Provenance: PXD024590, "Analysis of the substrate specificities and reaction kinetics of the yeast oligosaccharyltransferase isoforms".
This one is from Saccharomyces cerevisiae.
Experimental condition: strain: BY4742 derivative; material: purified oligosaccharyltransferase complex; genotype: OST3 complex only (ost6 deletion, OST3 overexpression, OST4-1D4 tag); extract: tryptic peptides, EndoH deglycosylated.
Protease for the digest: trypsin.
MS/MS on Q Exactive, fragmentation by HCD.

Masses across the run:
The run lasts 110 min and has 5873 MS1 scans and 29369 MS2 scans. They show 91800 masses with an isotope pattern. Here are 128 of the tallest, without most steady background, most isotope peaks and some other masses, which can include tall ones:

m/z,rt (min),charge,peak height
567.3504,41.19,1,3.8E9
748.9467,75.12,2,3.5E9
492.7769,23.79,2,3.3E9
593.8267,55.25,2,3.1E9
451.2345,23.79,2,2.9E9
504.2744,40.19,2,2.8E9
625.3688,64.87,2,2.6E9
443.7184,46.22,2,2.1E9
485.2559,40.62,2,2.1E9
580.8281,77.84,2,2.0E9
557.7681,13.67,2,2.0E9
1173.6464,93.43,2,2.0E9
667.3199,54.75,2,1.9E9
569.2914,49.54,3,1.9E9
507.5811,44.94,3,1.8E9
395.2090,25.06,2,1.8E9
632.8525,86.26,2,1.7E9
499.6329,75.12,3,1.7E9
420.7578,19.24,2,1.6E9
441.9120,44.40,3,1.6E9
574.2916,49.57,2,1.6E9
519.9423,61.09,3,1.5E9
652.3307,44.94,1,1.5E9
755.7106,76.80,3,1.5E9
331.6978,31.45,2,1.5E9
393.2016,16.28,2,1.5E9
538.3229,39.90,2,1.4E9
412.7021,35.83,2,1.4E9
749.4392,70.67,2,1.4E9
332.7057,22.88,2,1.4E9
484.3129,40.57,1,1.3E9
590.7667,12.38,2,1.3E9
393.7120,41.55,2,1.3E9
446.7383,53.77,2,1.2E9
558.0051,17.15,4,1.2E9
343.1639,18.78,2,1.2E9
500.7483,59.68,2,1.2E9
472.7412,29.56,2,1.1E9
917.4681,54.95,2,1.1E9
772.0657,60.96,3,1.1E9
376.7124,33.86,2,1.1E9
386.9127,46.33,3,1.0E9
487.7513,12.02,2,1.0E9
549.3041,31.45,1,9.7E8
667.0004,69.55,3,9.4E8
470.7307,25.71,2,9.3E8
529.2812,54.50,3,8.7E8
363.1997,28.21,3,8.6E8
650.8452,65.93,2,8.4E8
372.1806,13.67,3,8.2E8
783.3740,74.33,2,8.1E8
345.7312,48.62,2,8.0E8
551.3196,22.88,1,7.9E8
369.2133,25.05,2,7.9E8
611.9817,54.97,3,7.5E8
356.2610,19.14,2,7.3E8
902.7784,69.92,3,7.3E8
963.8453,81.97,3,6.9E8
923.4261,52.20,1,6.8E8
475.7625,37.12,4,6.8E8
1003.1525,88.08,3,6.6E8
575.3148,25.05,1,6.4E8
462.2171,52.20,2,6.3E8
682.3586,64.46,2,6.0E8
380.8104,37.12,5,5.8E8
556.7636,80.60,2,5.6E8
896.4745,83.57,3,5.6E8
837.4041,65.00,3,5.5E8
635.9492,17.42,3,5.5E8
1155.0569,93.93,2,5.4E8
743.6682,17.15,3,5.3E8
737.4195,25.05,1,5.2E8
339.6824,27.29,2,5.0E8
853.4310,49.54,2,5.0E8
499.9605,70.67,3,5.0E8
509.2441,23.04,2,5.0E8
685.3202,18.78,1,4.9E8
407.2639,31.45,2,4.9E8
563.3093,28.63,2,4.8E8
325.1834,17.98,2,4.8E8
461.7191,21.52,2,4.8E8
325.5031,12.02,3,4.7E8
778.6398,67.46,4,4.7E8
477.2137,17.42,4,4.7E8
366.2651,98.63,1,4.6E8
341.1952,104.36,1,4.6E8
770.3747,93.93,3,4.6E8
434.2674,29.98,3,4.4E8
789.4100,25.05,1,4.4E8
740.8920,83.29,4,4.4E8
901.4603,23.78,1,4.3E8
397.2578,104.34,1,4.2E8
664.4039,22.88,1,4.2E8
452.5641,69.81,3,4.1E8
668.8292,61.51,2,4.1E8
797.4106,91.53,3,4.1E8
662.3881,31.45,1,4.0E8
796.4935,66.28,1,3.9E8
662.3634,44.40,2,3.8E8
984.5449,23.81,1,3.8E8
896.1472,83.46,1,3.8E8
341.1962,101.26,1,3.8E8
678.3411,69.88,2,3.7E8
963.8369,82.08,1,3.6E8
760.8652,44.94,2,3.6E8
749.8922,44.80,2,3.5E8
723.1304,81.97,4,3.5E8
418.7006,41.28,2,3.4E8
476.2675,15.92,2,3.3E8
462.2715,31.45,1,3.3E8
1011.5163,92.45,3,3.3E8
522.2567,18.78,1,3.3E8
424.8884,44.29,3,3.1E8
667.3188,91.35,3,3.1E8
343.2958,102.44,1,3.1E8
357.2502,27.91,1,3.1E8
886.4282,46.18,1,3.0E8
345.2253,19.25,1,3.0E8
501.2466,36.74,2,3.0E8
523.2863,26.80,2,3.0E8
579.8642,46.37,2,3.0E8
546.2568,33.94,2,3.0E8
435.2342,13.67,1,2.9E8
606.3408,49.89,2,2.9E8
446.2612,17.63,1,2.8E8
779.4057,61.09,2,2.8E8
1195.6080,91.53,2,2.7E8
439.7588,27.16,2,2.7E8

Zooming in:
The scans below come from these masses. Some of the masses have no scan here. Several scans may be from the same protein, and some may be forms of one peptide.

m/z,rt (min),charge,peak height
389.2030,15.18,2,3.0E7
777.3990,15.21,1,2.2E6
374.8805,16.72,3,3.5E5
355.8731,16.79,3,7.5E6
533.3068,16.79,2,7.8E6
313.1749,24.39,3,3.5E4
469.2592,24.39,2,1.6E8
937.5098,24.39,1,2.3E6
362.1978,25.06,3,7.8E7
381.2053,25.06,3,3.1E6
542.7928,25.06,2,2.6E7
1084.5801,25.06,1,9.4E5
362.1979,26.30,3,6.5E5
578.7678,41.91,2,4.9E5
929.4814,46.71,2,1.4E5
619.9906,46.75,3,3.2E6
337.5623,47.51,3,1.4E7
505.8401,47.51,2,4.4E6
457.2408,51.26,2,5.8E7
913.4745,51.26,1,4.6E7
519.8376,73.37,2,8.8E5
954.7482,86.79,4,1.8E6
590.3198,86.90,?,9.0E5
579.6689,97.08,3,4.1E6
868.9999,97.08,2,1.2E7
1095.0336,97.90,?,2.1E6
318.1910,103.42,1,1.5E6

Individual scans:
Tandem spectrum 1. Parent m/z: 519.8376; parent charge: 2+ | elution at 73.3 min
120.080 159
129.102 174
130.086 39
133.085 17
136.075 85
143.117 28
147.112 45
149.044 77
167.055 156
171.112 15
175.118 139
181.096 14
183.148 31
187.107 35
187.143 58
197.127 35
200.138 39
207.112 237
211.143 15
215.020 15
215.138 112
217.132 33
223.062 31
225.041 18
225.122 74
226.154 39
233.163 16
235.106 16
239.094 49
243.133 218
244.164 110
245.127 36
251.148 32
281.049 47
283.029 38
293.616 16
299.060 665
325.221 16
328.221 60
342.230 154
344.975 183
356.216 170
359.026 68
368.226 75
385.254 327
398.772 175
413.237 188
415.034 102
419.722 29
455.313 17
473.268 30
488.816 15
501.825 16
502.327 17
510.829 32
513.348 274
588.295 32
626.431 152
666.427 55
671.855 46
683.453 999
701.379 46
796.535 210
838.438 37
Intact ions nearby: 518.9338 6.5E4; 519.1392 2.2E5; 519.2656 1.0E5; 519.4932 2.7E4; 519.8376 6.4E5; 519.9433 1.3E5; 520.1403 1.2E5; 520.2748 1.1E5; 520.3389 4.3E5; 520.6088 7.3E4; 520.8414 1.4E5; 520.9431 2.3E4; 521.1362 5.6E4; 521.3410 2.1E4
Best candidate: [Formyl]-TLLGLKPLR (confidence 85%) or T[Formyl]LLGLKPLR (confidence 5%)
Too few site-determining ions to place the modification firmly.
Protein: Phosphatidylethanolamine N-methyltransferase (CHO2, P05374)
Peak identities under the best match:
| m/z | ion |
|---|---|
| 143.117 | int LG-CO |
| 171.112 | int LG |
| 175.118 | y(1) |
| 183.148 | int PL-CO |
| 211.143 | int PL |
| 215.138 | a(2) |
| 225.122 | b(2)-H2O |
| 226.154 | int KP |
| 243.133 | b(2) |
| 328.221 | a(3) |
| 342.230 | y(6)++ |
| 356.216 | b(3) |
| 368.226 | y(3)-NH3 |
| 385.254 | y(3) |
| 398.772 | y(7)++ |
| 413.237 | b(4) |
| 455.313 | y(8)++ |
| 510.829 | prec-H2O++ |
| 513.348 | y(4) |
| 626.431 | y(5) |
| 666.427 | y(6)-NH3 |
| 683.453 | y(6) |
| 796.535 | y(7) |

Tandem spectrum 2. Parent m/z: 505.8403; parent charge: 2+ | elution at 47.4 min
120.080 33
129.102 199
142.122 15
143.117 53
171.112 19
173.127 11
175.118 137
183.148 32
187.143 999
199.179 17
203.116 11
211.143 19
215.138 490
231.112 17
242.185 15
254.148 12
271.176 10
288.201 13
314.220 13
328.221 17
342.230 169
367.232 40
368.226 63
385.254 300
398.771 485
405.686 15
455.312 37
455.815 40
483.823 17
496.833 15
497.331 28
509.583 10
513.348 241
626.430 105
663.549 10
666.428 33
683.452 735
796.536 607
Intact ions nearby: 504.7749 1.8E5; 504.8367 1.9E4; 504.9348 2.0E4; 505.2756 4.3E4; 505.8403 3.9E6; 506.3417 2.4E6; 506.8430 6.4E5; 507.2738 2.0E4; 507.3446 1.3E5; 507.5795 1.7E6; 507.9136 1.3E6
Against scan 1, this peptide measures about 27.99 Da lighter. The peaks in common include that scan's y(1), y(3), y(4), y(6), y(6)++, y(7), y(7)++ and y(8)++. Moved by the same mass: that scan's b(2) to 215.138, b(3) to 328.221.
Best candidate: TLLGLKPLR (confidence 99%)
Protein: Phosphatidylethanolamine N-methyltransferase (CHO2, P05374)
Peak identities:
| m/z | ion |
|---|---|
| 143.117 | int LG-CO |
| 171.112 | int LG |
| 175.118 | y(1) |
| 183.148 | int PL-CO |
| 187.143 | a(2) |
| 211.143 | int PL |
| 215.138 | b(2) |
| 242.185 | int LK |
| 271.176 | y(2)-NH3 |
| 288.201 | y(2) |
| 328.221 | b(3) |
| 342.230 | y(6)++ |
| 367.232 | b(4)-H2O |
| 368.226 | y(3)-NH3 |
| 385.254 | y(3) |
| 398.771 | y(7)++ |
| 455.312 | y(8)++ |
| 455.815 | y(8)++ 13C |
| 496.833 | prec-H2O++ |
| 513.348 | y(4) |
| 666.428 | y(6)-NH3 |
| 683.452 | y(6) |
| 796.536 | y(7) |

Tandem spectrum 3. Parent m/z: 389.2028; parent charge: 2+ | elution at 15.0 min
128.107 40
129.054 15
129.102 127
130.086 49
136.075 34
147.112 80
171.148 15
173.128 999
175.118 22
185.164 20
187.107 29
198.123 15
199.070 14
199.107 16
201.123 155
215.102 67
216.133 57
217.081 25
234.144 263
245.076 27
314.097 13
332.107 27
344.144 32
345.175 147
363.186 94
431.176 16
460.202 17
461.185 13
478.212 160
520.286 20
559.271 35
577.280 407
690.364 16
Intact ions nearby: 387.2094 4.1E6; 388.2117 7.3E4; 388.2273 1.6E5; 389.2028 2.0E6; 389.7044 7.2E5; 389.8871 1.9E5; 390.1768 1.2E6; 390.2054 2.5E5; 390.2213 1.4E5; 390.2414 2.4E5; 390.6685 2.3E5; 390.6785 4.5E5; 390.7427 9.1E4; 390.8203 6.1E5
Best candidate: SLVDESK (confidence 99%)
Protein: Phosphatidylethanolamine N-methyltransferase (CHO2, P05374)
Peak identities:
| m/z | ion |
|---|---|
| 129.102 | y(1)-H2O |
| 130.086 | y(1)-NH3 |
| 147.112 | y(1) |
| 173.128 | a(2) |
| 187.107 | int VD-CO |
| 199.070 | int ES-H2O |
| 201.123 | b(2) |
| 215.102 | int VD |
| 216.133 | y(2)-H2O |
| 217.081 | int ES |
| 234.144 | y(2) |
| 245.076 | int DE |
| 314.097 | int DES-H2O |
| 332.107 | int DES |
| 344.144 | int VDE |
| 345.175 | y(3)-H2O |
| 363.186 | y(3) |
| 431.176 | int VDES |
| 460.202 | y(4)-H2O |
| 461.185 | y(4)-NH3 |
| 478.212 | y(4) |
| 559.271 | y(5)-H2O |
| 577.280 | y(5) |
| 690.364 | y(6) |

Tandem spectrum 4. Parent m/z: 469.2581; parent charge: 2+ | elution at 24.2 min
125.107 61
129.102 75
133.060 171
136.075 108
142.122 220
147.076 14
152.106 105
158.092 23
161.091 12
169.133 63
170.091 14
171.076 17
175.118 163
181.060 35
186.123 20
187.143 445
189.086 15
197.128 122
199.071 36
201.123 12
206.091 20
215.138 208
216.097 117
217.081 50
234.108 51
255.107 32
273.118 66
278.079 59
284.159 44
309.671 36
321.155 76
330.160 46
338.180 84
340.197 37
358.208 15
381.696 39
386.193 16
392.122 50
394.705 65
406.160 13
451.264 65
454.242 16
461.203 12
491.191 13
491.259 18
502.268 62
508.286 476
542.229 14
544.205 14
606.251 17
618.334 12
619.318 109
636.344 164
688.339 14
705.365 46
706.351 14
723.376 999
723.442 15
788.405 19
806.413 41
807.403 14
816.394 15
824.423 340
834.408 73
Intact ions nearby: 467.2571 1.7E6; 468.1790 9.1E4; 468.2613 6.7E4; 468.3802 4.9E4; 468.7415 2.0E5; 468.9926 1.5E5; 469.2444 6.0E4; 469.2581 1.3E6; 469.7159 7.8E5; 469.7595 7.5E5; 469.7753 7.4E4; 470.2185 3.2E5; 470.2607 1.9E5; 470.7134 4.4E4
Best candidate: LTSQGIYR (confidence 99%)
Protein: Phosphatidylethanolamine N-methyltransferase (CHO2, P05374)
Peak identities:
| m/z | ion |
|---|---|
| 136.075 | Imm-Y |
| 158.092 | y(1)-NH3 |
| 161.091 | int TS-CO |
| 171.076 | int TS-H2O |
| 175.118 | y(1) |
| 187.143 | a(2) |
| 189.086 | int TS |
| 197.128 | b(2)-H2O |
| 215.138 | b(2) |
| 216.097 | int SQ |
| 255.107 | int SQG-H2O |
| 273.118 | int SQG |
| 284.159 | b(3)-H2O |
| 321.155 | y(2)-NH3 |
| 338.180 | y(2) |
| 451.264 | y(3) |
| 491.259 | y(4)-NH3 |
| 508.286 | y(4) |
| 619.318 | y(5)-NH3 |
| 636.344 | y(5) |
| 705.365 | y(6)-H2O |
| 706.351 | y(6)-NH3 |
| 723.376 | y(6) |
| 806.413 | y(7)-H2O |
| 807.403 | y(7)-NH3 |
| 824.423 | y(7) |

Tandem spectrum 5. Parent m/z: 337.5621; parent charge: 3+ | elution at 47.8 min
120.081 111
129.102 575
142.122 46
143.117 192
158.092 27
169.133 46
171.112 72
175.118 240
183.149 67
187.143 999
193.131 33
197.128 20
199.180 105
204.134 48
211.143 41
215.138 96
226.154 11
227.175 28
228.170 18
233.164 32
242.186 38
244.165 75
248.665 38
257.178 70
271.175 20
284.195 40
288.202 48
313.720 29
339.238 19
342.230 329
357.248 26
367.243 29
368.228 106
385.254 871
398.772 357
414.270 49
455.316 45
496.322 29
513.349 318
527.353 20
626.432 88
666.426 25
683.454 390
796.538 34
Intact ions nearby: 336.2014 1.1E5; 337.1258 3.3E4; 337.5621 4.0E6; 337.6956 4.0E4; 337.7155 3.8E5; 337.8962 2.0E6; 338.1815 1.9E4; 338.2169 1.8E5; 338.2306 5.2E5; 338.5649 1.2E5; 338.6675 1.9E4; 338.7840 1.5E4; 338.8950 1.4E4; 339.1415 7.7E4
The same neutral mass as scan 2, at another charge and at about the same time. Shared peaks include that scan's y(2), y(3), y(4), y(6), y(6)++, y(7), y(7)++ and y(8)++.
Best candidate: TLLGLKPLR (confidence 99%)
Protein: Phosphatidylethanolamine N-methyltransferase (CHO2, P05374)
Peak identities:
| m/z | ion |
|---|---|
| 143.117 | int LG-CO |
| 158.092 | y(1)-NH3 |
| 171.112 | int LG |
| 175.118 | y(1) |
| 183.149 | int PL-CO |
| 187.143 | a(2) |
| 193.131 | y(3)++ |
| 197.128 | b(2)-H2O |
| 199.180 | int LL-CO |
| 211.143 | int PL |
| 215.138 | b(2) |
| 226.154 | int KP |
| 227.175 | int LL |
| 242.186 | int LK |
| 248.665 | y(4)-NH3++ |
| 257.178 | y(4)++ |
| 271.175 | y(2)-NH3 |
| 284.195 | int LLG |
| 288.202 | y(2) |
| 339.238 | int LKP |
| 342.230 | y(6)++ |
| 367.243 | y(3)-H2O |
| 368.228 | y(3)-NH3 |
| 385.254 | y(3) |
| 398.772 | y(7)++ |
| 455.316 | y(8)++ |
| 496.322 | y(4)-NH3 |
| 513.349 | y(4) |
| 666.426 | y(6)-NH3 |
| 683.454 | y(6) |
| 796.538 | y(7) |

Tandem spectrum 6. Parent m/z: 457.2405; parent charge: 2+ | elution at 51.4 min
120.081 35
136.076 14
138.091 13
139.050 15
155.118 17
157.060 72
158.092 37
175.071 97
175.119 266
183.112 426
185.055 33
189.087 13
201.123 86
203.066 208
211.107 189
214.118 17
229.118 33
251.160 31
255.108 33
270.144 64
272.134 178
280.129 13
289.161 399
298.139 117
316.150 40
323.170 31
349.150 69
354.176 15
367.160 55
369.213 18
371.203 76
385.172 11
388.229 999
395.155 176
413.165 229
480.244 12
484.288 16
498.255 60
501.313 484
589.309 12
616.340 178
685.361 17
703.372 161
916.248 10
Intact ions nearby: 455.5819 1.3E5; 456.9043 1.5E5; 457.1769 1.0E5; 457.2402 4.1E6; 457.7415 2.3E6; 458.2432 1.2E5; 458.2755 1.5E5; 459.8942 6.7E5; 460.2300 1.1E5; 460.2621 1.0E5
Best candidate: [Gln->pyro-Glu]-QVSDIVNR (confidence 99%)
Protein: Phosphatidylethanolamine N-methyltransferase (CHO2, P05374)
Peak identities:
| m/z | ion |
|---|---|
| 158.092 | y(1)-NH3 |
| 175.071 | int SD-CO |
| 175.119 | y(1) |
| 183.112 | a(2) |
| 185.055 | int SD-H2O |
| 201.123 | int DI-CO |
| 203.066 | int SD |
| 211.107 | b(2) |
| 214.118 | int VN |
| 229.118 | int DI |
| 251.160 | y(4)++ |
| 270.144 | a(3) |
| 272.134 | y(2)-NH3 |
| 280.129 | b(3)-H2O |
| 289.161 | y(2) |
| 298.139 | b(3) |
| 316.150 | int SDI |
| 371.203 | y(3)-NH3 |
| 385.172 | a(4) |
| 388.229 | y(3) |
| 395.155 | b(4)-H2O |
| 413.165 | b(4) |
| 484.288 | y(4)-NH3 |
| 501.313 | y(4) |
| 616.340 | y(5) |
| 685.361 | y(6)-H2O |
| 703.372 | y(6) |

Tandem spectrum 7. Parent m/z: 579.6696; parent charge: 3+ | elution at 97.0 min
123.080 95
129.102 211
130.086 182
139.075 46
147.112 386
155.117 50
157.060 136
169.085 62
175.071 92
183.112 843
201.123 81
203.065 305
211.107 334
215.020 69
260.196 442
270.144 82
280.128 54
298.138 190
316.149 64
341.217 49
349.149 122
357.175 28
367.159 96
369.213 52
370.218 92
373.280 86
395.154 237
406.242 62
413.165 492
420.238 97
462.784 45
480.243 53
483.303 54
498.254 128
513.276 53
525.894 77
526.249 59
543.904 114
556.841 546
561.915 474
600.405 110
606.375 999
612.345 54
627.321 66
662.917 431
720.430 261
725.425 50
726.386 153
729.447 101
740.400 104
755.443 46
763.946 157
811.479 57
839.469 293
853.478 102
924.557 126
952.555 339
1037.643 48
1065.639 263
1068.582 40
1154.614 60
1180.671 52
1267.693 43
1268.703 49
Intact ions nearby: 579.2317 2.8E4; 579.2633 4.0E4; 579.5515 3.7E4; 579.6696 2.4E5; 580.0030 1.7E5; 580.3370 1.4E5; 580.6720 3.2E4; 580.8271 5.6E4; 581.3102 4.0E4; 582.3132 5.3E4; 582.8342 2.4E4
Against scan 6, the neutral mass is about 823.52 Da heavier. The peaks in common include scan 6's b(2), b(3) and b(4). Shifted by that mass, divided by the ion's charge: scan 6's y(4)++ to 662.917 (y(11)++ here).
Best candidate: [Gln->pyro-Glu]-QVSDIVNRIENIIIK (confidence 99%)
Protein: Phosphatidylethanolamine N-methyltransferase (CHO2, P05374)
Peak identities:
| m/z | ion |
|---|---|
| 129.102 | y(1)-H2O |
| 130.086 | y(1)-NH3 |
| 147.112 | y(1) |
| 175.071 | int SD-CO |
| 183.112 | a(2) |
| 203.065 | int SD |
| 211.107 | b(2) |
| 260.196 | y(2) |
| 270.144 | a(3) |
| 280.128 | b(3)-H2O |
| 298.138 | b(3) |
| 316.149 | int SDI |
| 341.217 | int NII |
| 357.175 | int IEN |
| 370.218 | int VNR |
| 373.280 | y(3) |
| 395.154 | b(4)-H2O |
| 413.165 | b(4) |
| 483.303 | int IVNR |
| 498.254 | a(5) |
| 513.276 | int NRIE |
| 526.249 | b(5) |
| 556.841 | y(9)++ |
| 600.405 | y(5) |
| 606.375 | y(10)++ |
| 662.917 | y(11)++ |
| 720.430 | y(12)++ |
| 729.447 | y(6) |
| 763.946 | y(13)++ |

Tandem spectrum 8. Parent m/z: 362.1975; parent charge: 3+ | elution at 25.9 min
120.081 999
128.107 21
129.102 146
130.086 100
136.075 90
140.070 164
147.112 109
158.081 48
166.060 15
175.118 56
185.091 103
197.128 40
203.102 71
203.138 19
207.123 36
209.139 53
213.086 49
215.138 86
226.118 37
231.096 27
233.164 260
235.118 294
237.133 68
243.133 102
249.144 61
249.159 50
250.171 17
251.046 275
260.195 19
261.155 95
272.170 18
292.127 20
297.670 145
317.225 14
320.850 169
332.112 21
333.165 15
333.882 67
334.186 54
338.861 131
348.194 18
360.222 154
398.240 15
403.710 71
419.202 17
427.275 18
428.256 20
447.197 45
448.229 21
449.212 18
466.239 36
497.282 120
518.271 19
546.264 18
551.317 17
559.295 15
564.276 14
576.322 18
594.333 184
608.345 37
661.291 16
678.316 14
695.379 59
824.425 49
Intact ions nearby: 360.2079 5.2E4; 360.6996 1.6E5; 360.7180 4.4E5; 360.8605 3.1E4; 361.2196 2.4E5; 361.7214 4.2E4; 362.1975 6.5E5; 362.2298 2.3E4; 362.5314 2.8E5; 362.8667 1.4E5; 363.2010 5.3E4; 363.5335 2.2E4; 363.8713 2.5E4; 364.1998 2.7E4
Best candidate: FIETPHVNK (confidence 99%)
Protein: Phosphatidylethanolamine N-methyltransferase (CHO2, P05374)
Peak identities:
| m/z | ion |
|---|---|
| 120.081 | Imm-F |
| 129.102 | y(1)-H2O |
| 130.086 | y(1)-NH3 |
| 147.112 | y(1) |
| 203.102 | int ET-CO |
| 207.123 | int PH-CO |
| 209.139 | int HV-CO |
| 213.086 | int ET-H2O |
| 215.138 | int IE-CO |
| 231.096 | int ET |
| 233.164 | a(2) |
| 235.118 | int PH |
| 237.133 | int HV |
| 243.133 | int IE |
| 249.144 | y(4)++ |
| 297.670 | y(5)++ |
| 334.186 | int PHV |
| 348.194 | y(6)++ |
| 360.222 | y(3) |
| 403.710 | b(7)-H2O++ |
| 448.229 | int PHVN |
| 497.282 | y(4) |
| 594.333 | y(5) |
| 695.379 | y(6) |
| 824.425 | b(7) |

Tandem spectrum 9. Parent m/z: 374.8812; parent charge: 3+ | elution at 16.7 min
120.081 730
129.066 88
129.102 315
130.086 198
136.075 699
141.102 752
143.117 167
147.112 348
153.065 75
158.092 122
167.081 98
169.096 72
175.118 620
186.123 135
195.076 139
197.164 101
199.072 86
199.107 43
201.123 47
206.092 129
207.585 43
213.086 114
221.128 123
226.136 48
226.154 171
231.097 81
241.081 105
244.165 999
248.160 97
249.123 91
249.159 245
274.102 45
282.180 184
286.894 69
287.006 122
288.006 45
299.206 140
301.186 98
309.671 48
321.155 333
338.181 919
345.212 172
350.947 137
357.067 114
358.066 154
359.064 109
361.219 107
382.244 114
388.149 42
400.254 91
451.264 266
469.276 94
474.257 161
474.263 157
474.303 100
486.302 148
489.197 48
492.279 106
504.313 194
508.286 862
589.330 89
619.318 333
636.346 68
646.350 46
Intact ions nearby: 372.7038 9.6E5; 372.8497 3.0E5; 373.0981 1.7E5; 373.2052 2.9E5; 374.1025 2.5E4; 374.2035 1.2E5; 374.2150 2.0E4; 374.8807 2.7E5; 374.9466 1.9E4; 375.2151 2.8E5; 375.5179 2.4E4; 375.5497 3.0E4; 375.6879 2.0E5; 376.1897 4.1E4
Best candidate: [Carbamidomethyl]-KLTSQGIYR (confidence 50%) or K[Carbamidomethyl]LTSQGIYR (confidence 40%)
Too few site-determining ions to place the modification firmly.
Protein: Phosphatidylethanolamine N-methyltransferase (CHO2, P05374)
Peak identities under the best match:
| m/z | ion |
|---|---|
| 136.075 | Imm-Y |
| 141.102 | b(2)-H2O++ |
| 158.092 | y(1)-NH3 |
| 175.118 | y(1) |
| 186.123 | b(1) |
| 226.136 | y(3)++ |
| 282.180 | b(2)-NH3 |
| 299.206 | b(2) |
| 321.155 | y(2)-NH3 |
| 338.181 | y(2) |
| 382.244 | b(3)-H2O |
| 400.254 | b(3) |
| 451.264 | y(3) |
| 469.276 | b(4)-H2O |
| 508.286 | y(4) |
| 619.318 | y(5)-NH3 |
| 636.346 | y(5) |

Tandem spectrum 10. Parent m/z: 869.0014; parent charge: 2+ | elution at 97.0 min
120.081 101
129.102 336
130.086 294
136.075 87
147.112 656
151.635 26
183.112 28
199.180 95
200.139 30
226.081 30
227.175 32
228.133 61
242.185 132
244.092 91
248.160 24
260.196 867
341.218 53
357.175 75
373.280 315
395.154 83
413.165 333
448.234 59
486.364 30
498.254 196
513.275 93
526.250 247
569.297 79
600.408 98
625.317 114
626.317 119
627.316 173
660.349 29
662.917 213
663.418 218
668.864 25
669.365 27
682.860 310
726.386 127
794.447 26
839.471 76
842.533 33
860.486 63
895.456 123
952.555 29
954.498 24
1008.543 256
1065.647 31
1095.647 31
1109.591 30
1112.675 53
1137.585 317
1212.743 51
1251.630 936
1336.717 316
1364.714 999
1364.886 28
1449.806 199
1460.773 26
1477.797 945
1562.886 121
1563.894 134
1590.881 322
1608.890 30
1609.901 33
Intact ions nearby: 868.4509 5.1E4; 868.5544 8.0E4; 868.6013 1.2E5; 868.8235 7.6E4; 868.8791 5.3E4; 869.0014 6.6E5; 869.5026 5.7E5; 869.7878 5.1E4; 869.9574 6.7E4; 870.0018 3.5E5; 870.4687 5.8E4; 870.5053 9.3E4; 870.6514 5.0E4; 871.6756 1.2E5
The same neutral mass as scan 7, at another charge and at about the same time. Shared peaks include scan 7's b(4), b(5), y(1), y(2), y(3), y(5) and y(11)++.
Best candidate: [Gln->pyro-Glu]-QVSDIVNRIENIIIK (confidence 99%)
Protein: Phosphatidylethanolamine N-methyltransferase (CHO2, P05374)
Peak identities:
| m/z | ion |
|---|---|
| 129.102 | y(1)-H2O |
| 130.086 | y(1)-NH3 |
| 147.112 | y(1) |
| 183.112 | a(2) |
| 199.180 | int II-CO |
| 200.139 | int NI-CO |
| 226.081 | int EN-H2O |
| 227.175 | int II |
| 228.133 | int NI |
| 242.185 | y(2)-H2O |
| 244.092 | int EN |
| 260.196 | y(2) |
| 341.218 | int NII |
| 357.175 | int IEN |
| 373.280 | y(3) |
| 395.154 | b(4)-H2O |
| 413.165 | b(4) |
| 448.234 | b(8)++ |
| 486.364 | y(4) |
| 498.254 | a(5) |
| 513.275 | int NRIE |
| 526.250 | b(5) |
| 569.297 | b(10)++ |
| 600.408 | y(5) |
| 625.317 | b(6) |
| 626.317 | b(11)++ |
| 662.917 | y(11)++ |
| 663.418 | y(11)++ 13C |
| 682.860 | b(12)++ |
| 842.533 | y(7) |
| 860.486 | prec-NH3++ |
| 895.456 | b(8) |
| 1008.543 | b(9) |
| 1095.647 | y(9)-NH3 |
| 1109.591 | a(10) |
| 1112.675 | y(9) |
| 1137.585 | b(10) |
| 1251.630 | b(11) |
| 1336.717 | a(12) |
| 1364.714 | b(12) |
| 1449.806 | a(13) |
| 1460.773 | b(13)-NH3 |
| 1477.797 | b(13) |
| 1562.886 | a(14) |
| 1563.894 | a(14) 13C |
| 1590.881 | b(14) |

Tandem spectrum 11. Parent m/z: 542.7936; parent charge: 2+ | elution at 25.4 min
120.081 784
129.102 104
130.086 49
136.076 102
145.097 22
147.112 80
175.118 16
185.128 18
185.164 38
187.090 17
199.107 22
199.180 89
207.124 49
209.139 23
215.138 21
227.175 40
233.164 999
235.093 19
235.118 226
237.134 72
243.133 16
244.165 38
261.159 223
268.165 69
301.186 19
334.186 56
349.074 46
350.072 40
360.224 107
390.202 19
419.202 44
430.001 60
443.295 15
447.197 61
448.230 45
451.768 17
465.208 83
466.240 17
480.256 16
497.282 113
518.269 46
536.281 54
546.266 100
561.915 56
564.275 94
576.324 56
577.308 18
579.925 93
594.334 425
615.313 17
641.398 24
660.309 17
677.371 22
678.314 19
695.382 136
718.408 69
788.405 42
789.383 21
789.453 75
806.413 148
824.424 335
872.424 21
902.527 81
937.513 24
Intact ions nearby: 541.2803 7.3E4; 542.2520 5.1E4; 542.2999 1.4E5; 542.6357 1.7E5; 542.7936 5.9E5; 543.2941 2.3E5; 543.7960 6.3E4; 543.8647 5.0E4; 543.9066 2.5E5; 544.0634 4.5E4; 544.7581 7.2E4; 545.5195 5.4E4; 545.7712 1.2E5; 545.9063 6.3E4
Same neutral mass as scan 8, at another charge. The peaks in common include scan 8's b(7), y(1), y(3), y(4), y(5) and y(6).
Best candidate: FIETPHVNK (confidence 99%)
Protein: Phosphatidylethanolamine N-methyltransferase (CHO2, P05374)
Peak identities:
| m/z | ion |
|---|---|
| 120.081 | Imm-F |
| 129.102 | y(1)-H2O |
| 130.086 | y(1)-NH3 |
| 147.112 | y(1) |
| 199.107 | int TP |
| 207.124 | int PH-CO |
| 209.139 | int HV-CO |
| 215.138 | int IE-CO |
| 233.164 | a(2) |
| 235.118 | int PH |
| 237.134 | int HV |
| 243.133 | int IE |
| 261.159 | b(2) |
| 334.186 | int PHV |
| 360.224 | y(3) |
| 390.202 | b(3) |
| 448.230 | int PHVN |
| 465.208 | int ETPH |
| 480.256 | y(4)-NH3 |
| 497.282 | y(4) |
| 577.308 | y(5)-NH3 |
| 594.334 | y(5) |
| 677.371 | y(6)-H2O |
| 695.382 | y(6) |
| 806.413 | b(7)-H2O |
| 824.424 | b(7) |
| 937.513 | y(8) |

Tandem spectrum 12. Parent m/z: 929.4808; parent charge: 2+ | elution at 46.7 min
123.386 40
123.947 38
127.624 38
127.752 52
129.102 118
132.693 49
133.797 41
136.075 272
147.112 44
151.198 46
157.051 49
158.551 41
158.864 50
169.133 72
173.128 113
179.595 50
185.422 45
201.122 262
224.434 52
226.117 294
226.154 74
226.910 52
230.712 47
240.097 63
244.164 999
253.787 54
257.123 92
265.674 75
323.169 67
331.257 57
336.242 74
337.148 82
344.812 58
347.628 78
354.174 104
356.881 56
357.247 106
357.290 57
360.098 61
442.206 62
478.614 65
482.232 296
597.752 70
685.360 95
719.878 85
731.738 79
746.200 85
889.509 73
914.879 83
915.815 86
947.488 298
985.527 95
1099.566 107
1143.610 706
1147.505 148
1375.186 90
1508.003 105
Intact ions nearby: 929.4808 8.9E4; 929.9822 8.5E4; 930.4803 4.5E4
Best candidate: SLVDESKNSNGGAELLPK (confidence 90%)
Protein: Phosphatidylethanolamine N-methyltransferase (CHO2, P05374)
Peak identities:
| m/z | ion |
|---|---|
| 129.102 | y(1)-H2O |
| 147.112 | y(1) |
| 173.128 | a(2) |
| 201.122 | b(2) |
| 226.154 | y(2)-H2O |
| 244.164 | y(2) |
| 357.247 | y(3) |
| 985.527 | y(10) |
| 1099.566 | y(11) |

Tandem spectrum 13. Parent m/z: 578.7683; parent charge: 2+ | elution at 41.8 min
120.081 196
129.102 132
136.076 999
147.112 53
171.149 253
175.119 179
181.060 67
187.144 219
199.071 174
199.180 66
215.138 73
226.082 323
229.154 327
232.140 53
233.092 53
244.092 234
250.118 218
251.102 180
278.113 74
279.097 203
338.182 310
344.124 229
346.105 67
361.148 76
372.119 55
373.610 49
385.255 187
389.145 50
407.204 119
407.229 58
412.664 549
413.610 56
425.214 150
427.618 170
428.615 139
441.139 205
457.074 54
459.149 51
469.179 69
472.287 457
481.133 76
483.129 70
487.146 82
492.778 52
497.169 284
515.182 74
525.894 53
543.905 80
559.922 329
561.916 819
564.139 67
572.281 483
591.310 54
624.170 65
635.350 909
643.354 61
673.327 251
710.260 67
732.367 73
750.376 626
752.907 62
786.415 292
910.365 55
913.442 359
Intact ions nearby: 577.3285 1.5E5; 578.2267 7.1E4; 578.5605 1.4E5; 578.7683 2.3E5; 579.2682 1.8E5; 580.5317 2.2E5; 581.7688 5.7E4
Best candidate: ENYDYSRPL (confidence 99%)
Protein: Phosphatidylethanolamine N-methyltransferase (CHO2, P05374)
Peak identities:
| m/z | ion |
|---|---|
| 136.076 | Imm-Y |
| 226.082 | b(2)-H2O |
| 229.154 | y(2) |
| 244.092 | b(2) |
| 385.255 | y(3) |
| 389.145 | b(3)-H2O |
| 407.204 | int YSR |
| 472.287 | y(4) |
| 635.350 | y(5) |
| 732.367 | y(6)-H2O |
| 750.376 | y(6) |
| 910.365 | b(7)-H2O |
| 913.442 | y(7) |

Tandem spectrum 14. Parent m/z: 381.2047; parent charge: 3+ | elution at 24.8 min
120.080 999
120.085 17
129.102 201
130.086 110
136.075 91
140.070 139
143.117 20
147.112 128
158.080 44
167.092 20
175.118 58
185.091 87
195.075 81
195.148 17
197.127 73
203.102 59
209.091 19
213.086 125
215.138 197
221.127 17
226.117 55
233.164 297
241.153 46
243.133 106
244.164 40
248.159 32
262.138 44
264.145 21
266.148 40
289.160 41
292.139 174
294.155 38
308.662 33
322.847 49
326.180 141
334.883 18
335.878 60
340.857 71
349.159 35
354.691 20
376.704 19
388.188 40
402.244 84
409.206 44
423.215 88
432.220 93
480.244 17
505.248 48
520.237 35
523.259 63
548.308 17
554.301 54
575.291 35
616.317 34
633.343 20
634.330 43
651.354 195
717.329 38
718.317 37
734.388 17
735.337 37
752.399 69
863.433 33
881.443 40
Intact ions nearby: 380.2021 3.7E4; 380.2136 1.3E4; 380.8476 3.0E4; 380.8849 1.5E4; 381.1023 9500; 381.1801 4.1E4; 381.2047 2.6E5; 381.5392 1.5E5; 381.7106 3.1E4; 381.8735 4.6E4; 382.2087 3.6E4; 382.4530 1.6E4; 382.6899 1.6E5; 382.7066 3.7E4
Compared with scan 11, the neutral mass is about 57.02 Da heavier. The peaks in common include scan 11's y(1). Moved by the same mass: that scan's b(7) to 881.443, y(4) to 554.301, y(5) to 651.354, y(6) to 752.399.
Best candidate: FIETPH[Carbamidomethyl]VNK (confidence 70%)
Protein: Phosphatidylethanolamine N-methyltransferase (CHO2, P05374), if the peptide is right
Peak identities:
| m/z | ion |
|---|---|
| 120.080 | Imm-F |
| 129.102 | y(1)-H2O |
| 130.086 | y(1)-NH3 |
| 147.112 | y(1) |
| 215.138 | int IE-CO |
| 233.164 | a(2) |
| 243.133 | int IE |
| 264.145 | int PH[Carbamidomethyl]-CO |
| 292.139 | int PH[Carbamidomethyl] |
| 294.155 | int H[Carbamidomethyl]V |
| 326.180 | y(5)++ |
| 376.704 | y(6)++ |
| 432.220 | b(7)-H2O++ |
| 505.248 | int PH[Carbamidomethyl]VN |
| 554.301 | y(4) |
| 634.330 | y(5)-NH3 |
| 651.354 | y(5) |
| 734.388 | y(6)-H2O |
| 752.399 | y(6) |
| 863.433 | b(7)-H2O |
| 881.443 | b(7) |

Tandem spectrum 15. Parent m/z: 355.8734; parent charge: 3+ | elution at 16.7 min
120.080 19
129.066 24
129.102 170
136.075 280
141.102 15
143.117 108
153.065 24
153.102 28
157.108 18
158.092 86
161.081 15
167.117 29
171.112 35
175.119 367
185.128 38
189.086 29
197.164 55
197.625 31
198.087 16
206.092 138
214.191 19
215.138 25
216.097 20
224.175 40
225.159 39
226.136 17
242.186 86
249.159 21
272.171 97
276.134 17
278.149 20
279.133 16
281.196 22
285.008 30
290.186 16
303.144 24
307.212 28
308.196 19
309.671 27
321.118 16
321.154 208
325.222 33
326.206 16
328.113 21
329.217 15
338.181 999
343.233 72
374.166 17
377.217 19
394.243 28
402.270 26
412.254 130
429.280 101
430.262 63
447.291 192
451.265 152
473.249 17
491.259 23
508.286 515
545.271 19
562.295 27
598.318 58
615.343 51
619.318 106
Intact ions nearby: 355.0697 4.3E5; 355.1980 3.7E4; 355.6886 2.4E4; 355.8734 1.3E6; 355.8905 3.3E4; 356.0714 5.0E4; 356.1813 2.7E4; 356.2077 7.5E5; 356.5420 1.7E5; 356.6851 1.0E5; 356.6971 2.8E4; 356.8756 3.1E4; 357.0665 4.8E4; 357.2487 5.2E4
Relative to scan 4, this peptide measures about 128.10 Da heavier. Recurring here: that scan's y(1), y(2), y(3) and y(4). Shifted by that mass: scan 4's b(2) to 343.233 (b(3) here).
Best candidate: KLTSQGIYR (confidence 99%)
Protein: Phosphatidylethanolamine N-methyltransferase (CHO2, P05374)
Peak identities:
| m/z | ion |
|---|---|
| 136.075 | Imm-Y |
| 143.117 | int GI-CO |
| 157.108 | y(1)-H2O |
| 158.092 | y(1)-NH3 |
| 161.081 | y(2)-NH3++ |
| 171.112 | int GI |
| 175.119 | y(1) |
| 189.086 | int TS |
| 198.087 | int SQ-H2O |
| 214.191 | a(2) |
| 215.138 | int LT |
| 216.097 | int SQ |
| 224.175 | b(2)-H2O |
| 225.159 | b(2)-NH3 |
| 226.136 | y(3)++ |
| 242.186 | b(2) |
| 321.154 | y(2)-NH3 |
| 325.222 | b(3)-H2O |
| 326.206 | b(3)-NH3 |
| 338.181 | y(2) |
| 343.233 | b(3) |
| 374.166 | int TSQG |
| 402.270 | a(4) |
| 412.254 | b(4)-H2O |
| 430.262 | b(4) |
| 451.265 | y(3) |
| 491.259 | y(4)-NH3 |
| 508.286 | y(4) |
| 598.318 | b(6)-NH3 |
| 615.343 | b(6) |
| 619.318 | y(5)-NH3 |

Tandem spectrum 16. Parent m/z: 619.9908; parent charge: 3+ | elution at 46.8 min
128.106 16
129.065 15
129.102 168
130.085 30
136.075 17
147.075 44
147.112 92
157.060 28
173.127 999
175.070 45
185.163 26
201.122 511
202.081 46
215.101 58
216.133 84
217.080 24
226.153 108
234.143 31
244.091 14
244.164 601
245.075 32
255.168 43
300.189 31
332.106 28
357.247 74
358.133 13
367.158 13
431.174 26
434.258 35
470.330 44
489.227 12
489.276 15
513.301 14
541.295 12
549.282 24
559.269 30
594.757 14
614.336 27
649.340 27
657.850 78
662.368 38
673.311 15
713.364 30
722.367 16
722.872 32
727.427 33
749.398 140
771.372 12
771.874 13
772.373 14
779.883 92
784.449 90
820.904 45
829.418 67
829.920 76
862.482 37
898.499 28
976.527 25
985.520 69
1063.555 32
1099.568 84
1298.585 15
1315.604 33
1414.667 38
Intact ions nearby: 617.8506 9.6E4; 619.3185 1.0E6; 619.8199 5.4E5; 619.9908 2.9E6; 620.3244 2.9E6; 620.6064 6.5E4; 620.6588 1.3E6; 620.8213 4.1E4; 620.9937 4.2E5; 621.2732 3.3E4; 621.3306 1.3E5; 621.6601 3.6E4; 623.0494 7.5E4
Same neutral mass as scan 12, in a different charge state and at about the same time. The peaks in common include scan 12's b(2), y(1), y(2), y(3), y(10) and y(11).
Best candidate: SLVDESKNSNGGAELLPK (confidence 99%)
Protein: Phosphatidylethanolamine N-methyltransferase (CHO2, P05374)
Peak identities:
| m/z | ion |
|---|---|
| 129.065 | int GA |
| 129.102 | y(1)-H2O |
| 130.085 | y(1)-NH3 |
| 147.112 | y(1) |
| 173.127 | a(2) |
| 201.122 | b(2) |
| 202.081 | int NS |
| 215.101 | int VD |
| 216.133 | int SK |
| 217.080 | int ES |
| 226.153 | y(2)-H2O |
| 244.164 | y(2) |
| 245.075 | int DE |
| 300.189 | b(3) |
| 332.106 | int DES |
| 357.247 | y(3) |
| 431.174 | int VDES |
| 470.330 | y(4) |
| 614.336 | y(12)++ |
| 649.340 | y(13)-NH3++ |
| 657.850 | y(13)++ |
| 713.364 | y(14)-H2O++ |
| 722.367 | y(14)++ |
| 727.427 | y(7) |
| 771.372 | y(15)-NH3++ |
| 771.874 | y(15)-NH3++ 13C |
| 772.373 | y(15)-NH3++ 13C2 |
| 779.883 | y(15)++ |
| 784.449 | y(8) |
| 820.904 | y(16)-NH3++ |
| 829.418 | y(16)++ |
| 829.920 | y(16)++ 13C |
| 898.499 | y(9) |
| 985.520 | y(10) |
| 1099.568 | y(11) |
Probably co-isolated: SSSNLSLDSLSK, charge 2, m/z 619.32; its peaks: b(2) 175.070, y(2) 234.143, y(4) 434.258, b(5) 489.227, y(5) 549.282, y(6) 662.368, y(7) 749.398, y(8) 862.482, y(9) 976.527, y(10) 1063.555

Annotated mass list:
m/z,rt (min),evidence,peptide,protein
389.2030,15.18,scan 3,SLVDESK,CHO2
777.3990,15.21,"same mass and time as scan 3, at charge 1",SLVDESK,CHO2
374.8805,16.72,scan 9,[Carbamidomethyl]-KLTSQGIYR (site uncertain),CHO2
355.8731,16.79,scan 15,KLTSQGIYR,CHO2
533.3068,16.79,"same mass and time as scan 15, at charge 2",KLTSQGIYR,CHO2
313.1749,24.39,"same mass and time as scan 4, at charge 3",LTSQGIYR,CHO2
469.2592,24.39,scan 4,LTSQGIYR,CHO2
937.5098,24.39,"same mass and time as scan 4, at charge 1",LTSQGIYR,CHO2
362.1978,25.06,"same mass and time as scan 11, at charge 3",FIETPHVNK,CHO2
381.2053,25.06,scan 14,FIETPH[Carbamidomethyl]VNK (uncertain),"CHO2, if the peptide is right"
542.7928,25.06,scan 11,FIETPHVNK,CHO2
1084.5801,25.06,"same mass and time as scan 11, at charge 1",FIETPHVNK,CHO2
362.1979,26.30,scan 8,FIETPHVNK,CHO2
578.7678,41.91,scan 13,ENYDYSRPL,CHO2
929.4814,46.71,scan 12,SLVDESKNSNGGAELLPK,CHO2
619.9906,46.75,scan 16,SLVDESKNSNGGAELLPK,CHO2
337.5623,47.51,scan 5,TLLGLKPLR,CHO2
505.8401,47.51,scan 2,TLLGLKPLR,CHO2
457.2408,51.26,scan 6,[Gln->pyro-Glu]-QVSDIVNR,CHO2
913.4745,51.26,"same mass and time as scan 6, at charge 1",[Gln->pyro-Glu]-QVSDIVNR,CHO2
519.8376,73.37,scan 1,[Formyl]-TLLGLKPLR (site uncertain),CHO2
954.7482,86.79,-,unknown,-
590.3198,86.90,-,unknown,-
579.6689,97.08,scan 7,[Gln->pyro-Glu]-QVSDIVNRIENIIIK,CHO2
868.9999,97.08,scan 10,[Gln->pyro-Glu]-QVSDIVNRIENIIIK,CHO2
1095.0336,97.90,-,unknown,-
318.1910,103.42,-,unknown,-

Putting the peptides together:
- Scans 1, 2, 3, 4, 5, 6, 7, 8, 9, 10, 11, 12, 13, 15 and 16: 9 peptides of Phosphatidylethanolamine N-methyltransferase (CHO2, P05374). These scans cover residues 340-348, 513-521, 565-573 and 587-628 of its 869 residues. Scan 14 may belong here too.